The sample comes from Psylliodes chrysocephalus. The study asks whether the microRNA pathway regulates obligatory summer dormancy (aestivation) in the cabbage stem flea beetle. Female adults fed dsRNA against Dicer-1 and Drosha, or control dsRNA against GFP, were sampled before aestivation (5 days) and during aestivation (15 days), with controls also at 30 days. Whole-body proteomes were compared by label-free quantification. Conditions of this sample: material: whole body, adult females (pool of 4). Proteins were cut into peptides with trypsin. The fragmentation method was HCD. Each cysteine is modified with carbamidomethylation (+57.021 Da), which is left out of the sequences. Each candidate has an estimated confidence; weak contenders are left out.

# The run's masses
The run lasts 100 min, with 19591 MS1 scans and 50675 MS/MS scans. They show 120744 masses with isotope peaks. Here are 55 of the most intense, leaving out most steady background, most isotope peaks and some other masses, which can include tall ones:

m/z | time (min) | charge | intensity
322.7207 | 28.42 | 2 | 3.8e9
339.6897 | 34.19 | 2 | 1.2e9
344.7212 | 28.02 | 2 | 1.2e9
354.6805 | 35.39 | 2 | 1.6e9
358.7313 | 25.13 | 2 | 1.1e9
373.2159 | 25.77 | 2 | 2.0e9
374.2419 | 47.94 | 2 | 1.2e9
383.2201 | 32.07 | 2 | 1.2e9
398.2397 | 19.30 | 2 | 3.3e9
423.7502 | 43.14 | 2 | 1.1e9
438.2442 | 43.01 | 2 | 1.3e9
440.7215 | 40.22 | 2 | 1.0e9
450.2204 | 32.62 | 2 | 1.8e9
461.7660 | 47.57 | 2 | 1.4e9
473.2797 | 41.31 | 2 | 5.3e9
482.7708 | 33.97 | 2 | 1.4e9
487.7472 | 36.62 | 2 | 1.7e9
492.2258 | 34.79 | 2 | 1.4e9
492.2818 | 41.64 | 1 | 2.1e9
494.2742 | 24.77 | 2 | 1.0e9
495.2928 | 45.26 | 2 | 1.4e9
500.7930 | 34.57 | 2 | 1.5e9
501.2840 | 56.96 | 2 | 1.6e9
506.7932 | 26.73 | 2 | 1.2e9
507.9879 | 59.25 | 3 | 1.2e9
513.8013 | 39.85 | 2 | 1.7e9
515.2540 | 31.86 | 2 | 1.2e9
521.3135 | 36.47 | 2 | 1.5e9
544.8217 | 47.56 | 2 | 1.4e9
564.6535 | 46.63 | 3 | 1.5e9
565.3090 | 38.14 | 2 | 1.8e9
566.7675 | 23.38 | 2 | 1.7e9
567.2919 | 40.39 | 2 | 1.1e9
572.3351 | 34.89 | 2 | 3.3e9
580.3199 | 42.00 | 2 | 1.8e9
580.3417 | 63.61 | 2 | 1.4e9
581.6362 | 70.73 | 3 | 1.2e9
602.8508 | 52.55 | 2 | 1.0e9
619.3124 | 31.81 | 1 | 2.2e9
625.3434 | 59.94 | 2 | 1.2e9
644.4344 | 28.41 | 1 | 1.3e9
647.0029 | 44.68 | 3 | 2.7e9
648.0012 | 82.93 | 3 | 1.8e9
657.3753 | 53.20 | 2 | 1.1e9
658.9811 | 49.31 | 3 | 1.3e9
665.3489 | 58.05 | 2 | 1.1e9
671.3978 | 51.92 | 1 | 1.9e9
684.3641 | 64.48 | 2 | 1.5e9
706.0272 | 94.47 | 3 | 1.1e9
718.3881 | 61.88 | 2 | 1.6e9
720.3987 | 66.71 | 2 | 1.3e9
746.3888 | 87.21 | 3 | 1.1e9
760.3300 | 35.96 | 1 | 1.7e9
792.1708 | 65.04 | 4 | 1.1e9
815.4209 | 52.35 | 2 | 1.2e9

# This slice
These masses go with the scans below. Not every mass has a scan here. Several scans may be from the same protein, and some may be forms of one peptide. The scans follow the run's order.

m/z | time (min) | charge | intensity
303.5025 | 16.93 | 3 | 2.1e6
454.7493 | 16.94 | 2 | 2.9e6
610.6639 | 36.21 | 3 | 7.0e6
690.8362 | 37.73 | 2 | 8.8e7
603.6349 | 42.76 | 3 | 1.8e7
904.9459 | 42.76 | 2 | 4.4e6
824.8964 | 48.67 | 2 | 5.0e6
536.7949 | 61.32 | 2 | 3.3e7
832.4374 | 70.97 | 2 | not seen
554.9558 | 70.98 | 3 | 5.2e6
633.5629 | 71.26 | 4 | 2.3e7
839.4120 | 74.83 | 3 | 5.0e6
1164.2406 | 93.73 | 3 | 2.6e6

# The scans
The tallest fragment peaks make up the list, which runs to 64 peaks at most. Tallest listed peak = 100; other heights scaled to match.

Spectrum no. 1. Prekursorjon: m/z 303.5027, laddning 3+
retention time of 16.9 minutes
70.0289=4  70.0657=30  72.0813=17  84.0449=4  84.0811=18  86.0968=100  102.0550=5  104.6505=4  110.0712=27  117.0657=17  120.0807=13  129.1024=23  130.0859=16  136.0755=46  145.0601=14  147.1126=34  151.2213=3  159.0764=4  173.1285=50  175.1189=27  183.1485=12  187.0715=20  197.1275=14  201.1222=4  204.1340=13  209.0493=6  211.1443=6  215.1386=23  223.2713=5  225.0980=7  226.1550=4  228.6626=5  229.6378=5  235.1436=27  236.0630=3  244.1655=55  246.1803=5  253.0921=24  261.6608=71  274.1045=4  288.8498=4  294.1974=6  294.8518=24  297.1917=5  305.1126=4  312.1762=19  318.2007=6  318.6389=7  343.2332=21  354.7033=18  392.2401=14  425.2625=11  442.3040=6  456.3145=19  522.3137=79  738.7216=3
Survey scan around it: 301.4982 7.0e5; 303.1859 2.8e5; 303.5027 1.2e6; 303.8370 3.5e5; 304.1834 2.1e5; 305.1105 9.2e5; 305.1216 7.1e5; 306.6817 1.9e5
Peaks accounted for:
- 175.1189: y1 +R
- 312.1762: y2 +H
- 425.2625: y3 +L
- 522.3137: y4 +P
- 261.6608: y4++
- 318.2007: y5++ +I
- 145.0601: b2 +SG
- 274.1045: b3 +E
- 117.0657: a2
- 70.0657: imm P
- 84.0449: imm E-H2O
- 86.0968: imm L/I
- 102.0550: imm E
- 110.0712: imm H
ID: SGEIPLHR
Reliability: 99%
Protein: isopentenyl-diphosphate Delta-isomerase (PSYICH_LOCUS7914, A0A9P0CYU7)

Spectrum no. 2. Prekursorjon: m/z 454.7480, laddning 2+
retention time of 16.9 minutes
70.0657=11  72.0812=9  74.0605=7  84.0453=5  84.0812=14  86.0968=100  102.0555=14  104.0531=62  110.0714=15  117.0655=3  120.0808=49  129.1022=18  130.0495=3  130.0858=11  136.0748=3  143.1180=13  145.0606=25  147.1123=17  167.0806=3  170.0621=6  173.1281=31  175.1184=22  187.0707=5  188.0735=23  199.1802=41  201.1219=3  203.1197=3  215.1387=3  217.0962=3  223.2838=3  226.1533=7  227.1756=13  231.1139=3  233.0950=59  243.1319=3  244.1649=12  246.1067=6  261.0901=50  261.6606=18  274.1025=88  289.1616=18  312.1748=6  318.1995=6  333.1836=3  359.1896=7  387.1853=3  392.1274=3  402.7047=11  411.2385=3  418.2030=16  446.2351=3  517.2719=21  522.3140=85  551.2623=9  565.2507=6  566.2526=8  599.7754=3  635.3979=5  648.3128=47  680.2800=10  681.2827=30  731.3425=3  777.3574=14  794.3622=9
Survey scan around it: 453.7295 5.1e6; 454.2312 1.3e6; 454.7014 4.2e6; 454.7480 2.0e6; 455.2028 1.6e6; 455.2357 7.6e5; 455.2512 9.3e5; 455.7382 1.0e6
The same neutral mass as scan 1, at another charge and at about the same time. The peaks in common include scan 1's b2, b3, y1, y2, y4, y4++ and y5++.
Peaks accounted for:
- 175.1184: y1 +R
- 312.1748: y2 +H
- 522.3140: y4 +PL
- 261.6606: y4++
- 635.3979: y5 +I
- 318.1995: y5++
- 411.2385: y7++ +GE
- 145.0606: b2 +SG
- 274.1025: b3 +E
- 387.1853: b4 +I
- 117.0655: a2
- 246.1067: a3
- 359.1896: a4
- 446.2351: prec-NH3++
- 70.0657: imm P
- 84.0453: imm E-H2O
- 86.0968: imm L/I
- 102.0555: imm E
- 110.0714: imm H
ID: SGEIPLHR
Reliability: 90%
Protein: isopentenyl-diphosphate Delta-isomerase (PSYICH_LOCUS7914, A0A9P0CYU7)

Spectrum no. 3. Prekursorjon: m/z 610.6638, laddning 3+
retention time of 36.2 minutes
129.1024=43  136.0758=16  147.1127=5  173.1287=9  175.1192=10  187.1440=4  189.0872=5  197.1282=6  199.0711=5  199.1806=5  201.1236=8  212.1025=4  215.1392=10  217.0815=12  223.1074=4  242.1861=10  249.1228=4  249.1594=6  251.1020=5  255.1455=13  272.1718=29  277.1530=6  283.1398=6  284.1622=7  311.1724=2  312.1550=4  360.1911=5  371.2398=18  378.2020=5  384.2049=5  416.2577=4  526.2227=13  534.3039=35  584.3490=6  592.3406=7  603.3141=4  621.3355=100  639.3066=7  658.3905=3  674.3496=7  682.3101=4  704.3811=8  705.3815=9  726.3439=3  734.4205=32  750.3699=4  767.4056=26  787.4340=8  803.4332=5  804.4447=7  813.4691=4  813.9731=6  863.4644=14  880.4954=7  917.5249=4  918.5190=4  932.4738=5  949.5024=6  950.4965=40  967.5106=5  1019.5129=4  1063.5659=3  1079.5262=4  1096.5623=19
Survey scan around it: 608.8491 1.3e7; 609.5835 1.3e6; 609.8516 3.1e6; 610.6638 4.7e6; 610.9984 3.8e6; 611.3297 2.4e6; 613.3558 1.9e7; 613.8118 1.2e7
Peaks accounted for:
- 175.1192: y1 +R
- 272.1718: y2 +P
- 371.2398: y3 +V
- 534.3039: y4 +Y
- 621.3355: y5 +S
- 311.1724: y5++
- 734.4205: y6 +I
- 863.4644: y7 +E
- 950.4965: y8 +S
- 242.1861: b2 +IK
- 767.4056: b7
- 384.2049: b7++
- 880.4954: b8 +I
- 1096.5623: b10 +SE
- 255.1455: y2-NH3
- 949.5024: b9-H2O
- 1079.5262: b10-NH3
- 173.1287: IS-CO internal
- 189.0872: SE-CO internal
- 197.1282: VP internal
- 199.0711: SE-H2O internal
- 201.1236: IS internal
- 212.1025: PN internal
- 217.0815: SE internal
- 223.1074: SY-CO internal
- 251.1020: SY internal
- 283.1398: PNA internal
- 360.1911: YVP internal
- 526.2227: PNANE internal
- 639.3066: PNANEI internal
- 136.0758: imm Y
ID: IKPNANEISEISYVPR
Reliability: 98%
Protein: isopentenyl-diphosphate Delta-isomerase (PSYICH_LOCUS7914, A0A9P0CYU7)

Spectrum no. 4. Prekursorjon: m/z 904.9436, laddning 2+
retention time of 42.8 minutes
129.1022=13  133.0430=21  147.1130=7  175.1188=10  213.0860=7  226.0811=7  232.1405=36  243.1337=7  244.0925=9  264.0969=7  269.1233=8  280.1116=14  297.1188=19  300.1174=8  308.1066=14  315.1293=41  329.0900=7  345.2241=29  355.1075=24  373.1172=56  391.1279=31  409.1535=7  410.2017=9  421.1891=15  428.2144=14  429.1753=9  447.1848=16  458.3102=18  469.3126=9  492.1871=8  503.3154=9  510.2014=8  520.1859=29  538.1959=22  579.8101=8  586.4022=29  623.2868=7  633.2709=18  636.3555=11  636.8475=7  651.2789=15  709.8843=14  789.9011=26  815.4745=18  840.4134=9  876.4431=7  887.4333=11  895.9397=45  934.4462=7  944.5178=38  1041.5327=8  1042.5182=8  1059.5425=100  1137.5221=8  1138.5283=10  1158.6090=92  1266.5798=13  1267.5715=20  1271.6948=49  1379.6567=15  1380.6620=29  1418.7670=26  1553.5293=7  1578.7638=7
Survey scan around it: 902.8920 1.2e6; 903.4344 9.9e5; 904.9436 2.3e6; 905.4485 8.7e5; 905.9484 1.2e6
Peaks accounted for:
- 175.1188: y1 +R
- 232.1405: y2 +G
- 345.2241: y3 +I
- 458.3102: y4 +I
- 586.4022: y5 +K
- 815.4745: y7 +ND
- 944.5178: y8 +E
- 1059.5425: y9 +D
- 1158.6090: y10 +V
- 579.8101: y10++
- 1271.6948: y11 +L
- 636.3555: y11++
- 1418.7670: y12 +F
- 709.8843: y12++
- 789.9011: y13++ +C
- 391.1279: b3 +ETC
- 538.1959: b4 +F
- 651.2789: b5 +L
- 1041.5327: y9-H2O
- 1042.5182: y9-NH3
- 213.0860: b2-H2O
- 373.1172: b3-H2O
- 520.1859: b4-H2O
- 633.2709: b5-H2O
- 510.2014: a4
- 623.2868: a5
- 895.9397: prec-H2O++
- 226.0811: EN-H2O internal
- 244.0925: EN internal
- 280.1116: CF-CO internal
- 308.1066: CF internal
- 409.1535: TCF internal
- 421.1891: CFL internal
- 133.0430: imm C(cam)
ID: ETCFLVDENDKIIGR
Reliability: 99%
Protein: isopentenyl-diphosphate Delta-isomerase (PSYICH_LOCUS7914, A0A9P0CYU7)

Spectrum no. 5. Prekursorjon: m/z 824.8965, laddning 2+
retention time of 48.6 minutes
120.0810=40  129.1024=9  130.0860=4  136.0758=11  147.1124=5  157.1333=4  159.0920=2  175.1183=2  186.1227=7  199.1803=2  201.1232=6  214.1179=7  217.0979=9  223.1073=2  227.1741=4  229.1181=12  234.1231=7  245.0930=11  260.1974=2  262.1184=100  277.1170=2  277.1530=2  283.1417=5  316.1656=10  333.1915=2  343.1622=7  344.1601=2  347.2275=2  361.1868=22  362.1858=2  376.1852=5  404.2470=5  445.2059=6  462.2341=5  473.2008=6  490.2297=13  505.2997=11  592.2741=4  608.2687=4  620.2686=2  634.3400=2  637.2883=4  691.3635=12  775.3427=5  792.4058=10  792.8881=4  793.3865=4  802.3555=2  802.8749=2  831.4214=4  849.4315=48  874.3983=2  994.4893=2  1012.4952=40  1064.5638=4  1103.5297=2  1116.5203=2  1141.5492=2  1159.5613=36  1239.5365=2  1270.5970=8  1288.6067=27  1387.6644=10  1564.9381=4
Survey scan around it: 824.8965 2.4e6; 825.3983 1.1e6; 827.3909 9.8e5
Peaks accounted for:
- 147.1124: y1 +K
- 260.1974: y2 +I
- 347.2275: y3 +S
- 404.2470: y4 +G
- 505.2997: y5 +T
- 634.3400: y6 +E
- 691.3635: y7 +G
- 792.4058: y8 +T
- 849.4315: y9 +G
- 1012.4952: y10 +Y
- 1159.5613: y11 +F
- 1288.6067: y12 +E
- 1387.6644: y13 +V
- 262.1184: b2 +FN
- 361.1868: b3 +V
- 490.2297: b4 +E
- 129.1024: y1-H2O
- 130.0860: y1-NH3
- 831.4214: y9-H2O
- 994.4893: y10-H2O
- 1141.5492: y11-H2O
- 1270.5970: y12-H2O
- 245.0930: b2-NH3
- 344.1601: b3-NH3
- 473.2008: b4-NH3
- 620.2686: b5-NH3
- 234.1231: a2
- 333.1915: a3
- 462.2341: a4
- 186.1227: NV-CO internal
- 201.1232: SI internal
- 214.1179: NV internal
- 229.1181: VE internal
- 277.1170: EF internal
- 343.1622: NVE internal
- 376.1852: VEF internal
- 120.0810: imm F
- 136.0758: imm Y
ID: FNVEFYGTGETGSIK
Reliability: 99%
Protein: PWWP domain-containing protein (PSYICH_LOCUS14805, A0A9P0GLU6)

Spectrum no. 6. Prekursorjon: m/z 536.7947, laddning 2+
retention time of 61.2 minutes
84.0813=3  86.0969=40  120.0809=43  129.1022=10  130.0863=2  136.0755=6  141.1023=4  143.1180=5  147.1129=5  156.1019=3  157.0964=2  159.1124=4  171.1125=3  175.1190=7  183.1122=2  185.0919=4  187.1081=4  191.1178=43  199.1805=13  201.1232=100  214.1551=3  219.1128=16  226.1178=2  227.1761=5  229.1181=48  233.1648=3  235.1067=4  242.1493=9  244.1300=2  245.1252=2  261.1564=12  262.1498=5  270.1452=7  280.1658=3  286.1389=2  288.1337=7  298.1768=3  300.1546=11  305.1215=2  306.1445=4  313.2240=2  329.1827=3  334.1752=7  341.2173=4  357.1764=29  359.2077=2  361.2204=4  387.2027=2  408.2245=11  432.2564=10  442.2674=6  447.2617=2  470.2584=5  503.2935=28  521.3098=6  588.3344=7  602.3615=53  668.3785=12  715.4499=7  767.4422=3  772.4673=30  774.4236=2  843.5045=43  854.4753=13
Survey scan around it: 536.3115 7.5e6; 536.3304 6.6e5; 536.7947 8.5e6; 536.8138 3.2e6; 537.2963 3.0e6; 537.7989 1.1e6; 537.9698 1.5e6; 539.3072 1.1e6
Peaks accounted for:
- 147.1129: y1 +K
- 261.1564: y2 +N
- 408.2245: y3 +F
- 521.3098: y4 +L
- 668.3785: y5 +F
- 767.4422: y6 +V
- 854.4753: y7 +S
- 219.1128: b2 +AF
- 306.1445: b3 +S
- 129.1022: y1-H2O
- 130.0863: y1-NH3
- 244.1300: y2-NH3
- 288.1337: b3-H2O
- 387.2027: b4-H2O
- 191.1178: a2
- 334.1752: FSV internal
- 447.2617: SVFL internal
- 84.0813: imm K-NH3
- 86.0969: imm L/I
- 120.0809: imm F
ID: AFSVFLFNK
Reliability: 99%
Protein: isopentenyl-diphosphate Delta-isomerase (PSYICH_LOCUS7914, A0A9P0CYU7)

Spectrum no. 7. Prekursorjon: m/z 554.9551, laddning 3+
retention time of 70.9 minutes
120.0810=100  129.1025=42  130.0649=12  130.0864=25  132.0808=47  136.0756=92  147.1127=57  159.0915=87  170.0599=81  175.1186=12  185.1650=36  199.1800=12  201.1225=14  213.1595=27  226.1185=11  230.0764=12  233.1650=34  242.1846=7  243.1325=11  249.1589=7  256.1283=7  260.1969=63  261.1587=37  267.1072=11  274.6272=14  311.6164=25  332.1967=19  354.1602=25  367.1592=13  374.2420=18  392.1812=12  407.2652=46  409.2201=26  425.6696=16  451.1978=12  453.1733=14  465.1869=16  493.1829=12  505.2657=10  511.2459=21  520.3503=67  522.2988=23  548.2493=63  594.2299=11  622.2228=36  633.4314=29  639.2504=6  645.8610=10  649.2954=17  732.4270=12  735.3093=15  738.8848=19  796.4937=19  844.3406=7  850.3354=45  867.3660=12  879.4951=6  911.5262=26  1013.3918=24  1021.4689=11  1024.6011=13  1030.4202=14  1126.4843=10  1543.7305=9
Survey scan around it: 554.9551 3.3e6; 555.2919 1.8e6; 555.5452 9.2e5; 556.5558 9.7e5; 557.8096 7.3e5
Peaks accounted for:
- 147.1127: y1 +K
- 260.1969: y2 +L
- 407.2652: y3 +F
- 520.3503: y4 +L
- 633.4314: y5 +I
- 796.4937: y6 +Y
- 911.5262: y7 +D
- 1024.6011: y8 +I
- 645.8610: y10++ +HE
- 738.8848: y12++ +GE
- 639.2504: b5
- 867.3660: b7 +ID
- 1030.4202: b8 +Y
- 129.1025: y1-H2O
- 130.0864: y1-NH3
- 242.1846: y2-H2O
- 233.1650: LF-CO internal
- 243.1325: EI internal
- 261.1587: LF internal
- 267.1072: EH internal
- 374.2420: ILF internal
- 392.1812: IDY internal
- 453.1733: GEHE internal
- 505.2657: IDYI internal
- 120.0810: imm F
- 136.0756: imm Y
- 159.0915: imm W
ID: WGEHEIDYILFLK
Reliability: 99%
Protein: isopentenyl-diphosphate Delta-isomerase (PSYICH_LOCUS7914, A0A9P0CYU7)

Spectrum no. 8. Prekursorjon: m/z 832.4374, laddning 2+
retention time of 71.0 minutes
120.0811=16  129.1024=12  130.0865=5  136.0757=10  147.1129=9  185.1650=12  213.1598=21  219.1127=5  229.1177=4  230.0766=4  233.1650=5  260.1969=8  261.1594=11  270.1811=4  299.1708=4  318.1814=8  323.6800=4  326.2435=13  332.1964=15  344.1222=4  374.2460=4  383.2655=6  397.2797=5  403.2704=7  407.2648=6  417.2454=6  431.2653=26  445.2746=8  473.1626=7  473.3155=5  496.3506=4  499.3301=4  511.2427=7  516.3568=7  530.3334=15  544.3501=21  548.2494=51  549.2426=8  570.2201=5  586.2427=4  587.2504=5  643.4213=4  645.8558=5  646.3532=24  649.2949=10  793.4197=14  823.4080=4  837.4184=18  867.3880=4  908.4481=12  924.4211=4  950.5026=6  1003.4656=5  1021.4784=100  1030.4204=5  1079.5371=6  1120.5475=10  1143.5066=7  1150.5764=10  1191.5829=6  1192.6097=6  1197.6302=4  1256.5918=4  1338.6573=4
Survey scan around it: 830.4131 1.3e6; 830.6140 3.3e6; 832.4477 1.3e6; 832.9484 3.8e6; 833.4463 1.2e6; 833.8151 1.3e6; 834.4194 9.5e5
Peaks accounted for:
- 147.1129: y1 +K
- 260.1969: y2 +L
- 407.2648: y3 +F
- 645.8558: y10++
- 1030.4204: b8
- 1143.5066: b9 +I
- 1256.5918: b10 +L
- 129.1024: y1-H2O
- 130.0865: y1-NH3
- 823.4080: prec-NH3++
- 120.0811: imm F
- 136.0757: imm Y
- 646.3532: y10++ iso1
ID: WGEHEIDYILFLK at M+1
Reliability: 70%
Protein: isopentenyl-diphosphate Delta-isomerase (PSYICH_LOCUS7914, A0A9P0CYU7), if the peptide is right

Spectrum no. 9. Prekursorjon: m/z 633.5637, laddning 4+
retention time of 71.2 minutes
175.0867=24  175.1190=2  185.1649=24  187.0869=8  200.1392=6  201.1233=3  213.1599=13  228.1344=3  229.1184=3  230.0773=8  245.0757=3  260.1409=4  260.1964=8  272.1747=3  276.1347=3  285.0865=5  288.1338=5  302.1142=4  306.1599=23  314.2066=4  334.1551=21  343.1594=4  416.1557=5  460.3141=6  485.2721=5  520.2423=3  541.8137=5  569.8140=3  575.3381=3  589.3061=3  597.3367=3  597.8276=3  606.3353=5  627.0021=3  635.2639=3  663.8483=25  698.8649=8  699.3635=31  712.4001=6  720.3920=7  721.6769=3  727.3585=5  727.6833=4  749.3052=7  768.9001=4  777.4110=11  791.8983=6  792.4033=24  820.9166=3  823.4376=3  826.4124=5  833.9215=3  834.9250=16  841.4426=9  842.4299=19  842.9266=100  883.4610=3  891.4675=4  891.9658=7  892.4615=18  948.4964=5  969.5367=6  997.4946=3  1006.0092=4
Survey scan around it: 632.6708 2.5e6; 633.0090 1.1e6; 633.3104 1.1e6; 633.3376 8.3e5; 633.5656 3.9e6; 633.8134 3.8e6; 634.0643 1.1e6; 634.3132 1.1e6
Peaks accounted for:
- 260.1964: y2 +LK
- 460.3141: y4 +SI
- 575.3381: y5 +D
- 712.4001: y6 +H
- 841.4426: y7 +E
- 969.5367: y8 +K
- 485.2721: y8++
- 541.8137: y9++ +I
- 606.3353: y10++ +E
- 663.8483: y11++ +D
- 720.3920: y12++ +I
- 777.4110: y13++ +N
- 834.9250: y14++ +D
- 891.4675: y15++ +L
- 948.4964: y16++ +N
- 1006.0092: y17++ +D
- 334.1551: b2 +FW
- 635.2639: b4 +WD
- 749.3052: b5 +N
- 823.4376: y7-H2O
- 597.8276: y10-NH3++
- 768.9001: y13-NH3++
- 826.4124: y14-NH3++
- 997.4946: y17-NH3++
- 306.1599: a2
- 314.2066: SIL internal
- 343.1594: DNL internal
- 416.1557: WDN internal
- 891.9658: y15++ iso1
ID: FWWDNLDNIDEIKEHDSILK at M+1
Reliability: 99%
Protein: isopentenyl-diphosphate Delta-isomerase (PSYICH_LOCUS7914, A0A9P0CYU7)

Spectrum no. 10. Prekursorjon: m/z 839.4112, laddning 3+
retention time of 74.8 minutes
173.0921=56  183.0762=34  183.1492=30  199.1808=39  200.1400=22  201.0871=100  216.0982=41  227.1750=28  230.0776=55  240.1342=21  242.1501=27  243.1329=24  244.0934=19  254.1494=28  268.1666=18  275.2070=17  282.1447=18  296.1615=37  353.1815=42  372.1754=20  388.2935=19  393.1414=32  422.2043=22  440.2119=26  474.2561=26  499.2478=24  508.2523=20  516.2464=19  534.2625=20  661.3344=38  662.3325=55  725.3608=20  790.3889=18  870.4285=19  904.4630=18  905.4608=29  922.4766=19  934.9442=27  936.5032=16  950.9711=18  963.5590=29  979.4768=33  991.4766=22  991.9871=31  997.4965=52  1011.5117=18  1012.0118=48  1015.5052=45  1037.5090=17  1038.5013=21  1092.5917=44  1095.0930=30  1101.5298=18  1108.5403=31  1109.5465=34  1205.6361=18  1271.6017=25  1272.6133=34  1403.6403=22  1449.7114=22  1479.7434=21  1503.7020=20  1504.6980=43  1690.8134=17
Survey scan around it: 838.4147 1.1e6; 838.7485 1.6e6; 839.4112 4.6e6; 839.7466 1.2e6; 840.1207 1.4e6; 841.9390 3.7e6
Peaks accounted for:
- 275.2070: y2 +KK
- 388.2935: y3 +L
- 963.5590: y8
- 1092.5917: y9 +E
- 1479.7434: y12 +CNL
- 870.4285: y14++ +EM
- 934.9442: y15++ +E
- 991.4766: y16++ +L
- 1101.5298: y18++ +GY
- 201.0871: b2 +EA
- 534.2625: b5 +LGY
- 183.0762: b2-H2O
- 296.1615: b3-H2O
- 353.1815: b4-H2O
- 516.2464: b5-H2O
- 173.0921: a2
- 242.1501: ALG internal
- 372.1754: LEE internal
- 991.9871: y16++ iso1
ID: EALGYLEEMCNLEFDDVVLKK at M+1
Reliability: 99%
Protein: PWWP domain-containing protein (PSYICH_LOCUS14805, A0A9P0GLU6)

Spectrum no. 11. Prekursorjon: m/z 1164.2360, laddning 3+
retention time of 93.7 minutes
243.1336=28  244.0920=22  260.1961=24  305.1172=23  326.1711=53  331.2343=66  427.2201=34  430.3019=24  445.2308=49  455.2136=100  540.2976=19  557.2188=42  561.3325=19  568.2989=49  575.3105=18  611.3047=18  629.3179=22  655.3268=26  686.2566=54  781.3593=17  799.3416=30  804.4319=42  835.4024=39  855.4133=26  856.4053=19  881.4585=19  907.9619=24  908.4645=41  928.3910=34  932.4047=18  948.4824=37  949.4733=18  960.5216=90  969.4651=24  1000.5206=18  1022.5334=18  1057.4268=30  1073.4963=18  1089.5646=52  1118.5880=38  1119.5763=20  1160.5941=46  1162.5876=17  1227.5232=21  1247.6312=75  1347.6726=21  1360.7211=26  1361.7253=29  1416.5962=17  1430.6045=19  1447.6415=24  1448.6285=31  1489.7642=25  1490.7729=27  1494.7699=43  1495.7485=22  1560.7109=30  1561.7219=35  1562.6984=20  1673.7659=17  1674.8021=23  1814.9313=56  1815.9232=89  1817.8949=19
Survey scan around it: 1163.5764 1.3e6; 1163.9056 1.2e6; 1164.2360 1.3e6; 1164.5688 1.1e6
Peaks accounted for:
- 260.1961: y2 +LK
- 331.2343: y3 +A
- 430.3019: y4 +V
- 561.3325: y5 +M
- 804.4319: y7 +DQ
- 960.5216: y9 +GV
- 1089.5646: y10 +E
- 1160.5941: y11 +A
- 1247.6312: y12 +S
- 1360.7211: y13 +L
- 1489.7642: y14 +E
- 1814.9313: y17 +PDI
- 907.9619: y17++
- 243.1336: b2 +IE
- 629.3179: b6
- 1073.4963: b10
- 1448.6285: b13 +MEN[+0.9840]
- 1561.7219: b14 +I
- 1674.8021: b15 +I
- 611.3047: b6-H2O
- 1430.6045: b13-H2O
- 326.1711: IPD internal
- 455.2136: PDIE internal
- 568.2989: PDIEL internal
- 908.4645: y17++ iso1
- 1361.7253: y13 iso1
- 1490.7729: y14 iso1
- 1815.9232: y17 iso1
ID: IEEGTVSLEDMEN[+0.9840]IIPDIELSAEGVDQMVALK at M+2
Reliability: 55%
Runners-up: IEEGTVSLEDMENIIPDIELSAEGVDQMVALK at M+3 (35%)
A deamidated peptide is hard to tell from a heavier isotope of the unmodified one.
Protein: PWWP domain-containing protein (PSYICH_LOCUS14805, A0A9P0GLU6)

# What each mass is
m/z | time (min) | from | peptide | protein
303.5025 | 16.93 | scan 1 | SGEIPLHR | isopentenyl-diphosphate Delta-isomerase (A0A9P0CYU7)
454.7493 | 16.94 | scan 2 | SGEIPLHR | isopentenyl-diphosphate Delta-isomerase (A0A9P0CYU7)
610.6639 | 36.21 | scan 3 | IKPNANEISEISYVPR | isopentenyl-diphosphate Delta-isomerase (A0A9P0CYU7)
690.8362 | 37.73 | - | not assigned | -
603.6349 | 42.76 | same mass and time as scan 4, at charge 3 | ETCFLVDENDKIIGR | isopentenyl-diphosphate Delta-isomerase (A0A9P0CYU7)
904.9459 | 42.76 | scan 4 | ETCFLVDENDKIIGR | isopentenyl-diphosphate Delta-isomerase (A0A9P0CYU7)
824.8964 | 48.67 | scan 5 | FNVEFYGTGETGSIK | PWWP domain-containing protein (A0A9P0GLU6)
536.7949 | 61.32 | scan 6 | AFSVFLFNK | isopentenyl-diphosphate Delta-isomerase (A0A9P0CYU7)
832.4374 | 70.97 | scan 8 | WGEHEIDYILFLK at M+1 (uncertain) | isopentenyl-diphosphate Delta-isomerase (A0A9P0CYU7), if the peptide is right
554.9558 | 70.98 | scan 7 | WGEHEIDYILFLK | isopentenyl-diphosphate Delta-isomerase (A0A9P0CYU7)
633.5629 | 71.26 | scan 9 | FWWDNLDNIDEIKEHDSILK at M+1 | isopentenyl-diphosphate Delta-isomerase (A0A9P0CYU7)
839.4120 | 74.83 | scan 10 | EALGYLEEMCNLEFDDVVLKK at M+1 | PWWP domain-containing protein (A0A9P0GLU6)
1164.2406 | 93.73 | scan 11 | IEEGTVSLEDMEN[+0.9840]IIPDIELSAEGVDQMVALK at M+2 (uncertain) | PWWP domain-containing protein (A0A9P0GLU6)

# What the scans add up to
- Scans 1, 2, 3, 4, 6, 7 and 9: 6 peptides of isopentenyl-diphosphate Delta-isomerase (PSYICH_LOCUS7914, A0A9P0CYU7). These scans cover residues 37-51, 63-79, 161-173, 178-193 and 221-240 of its 243 residues. Scan 8 may belong here too.
- Scans 5, 10 and 11: 3 peptides of PWWP domain-containing protein (PSYICH_LOCUS14805, A0A9P0GLU6). These scans cover residues 34-48, 339-370 and 408-428 of its 565 residues.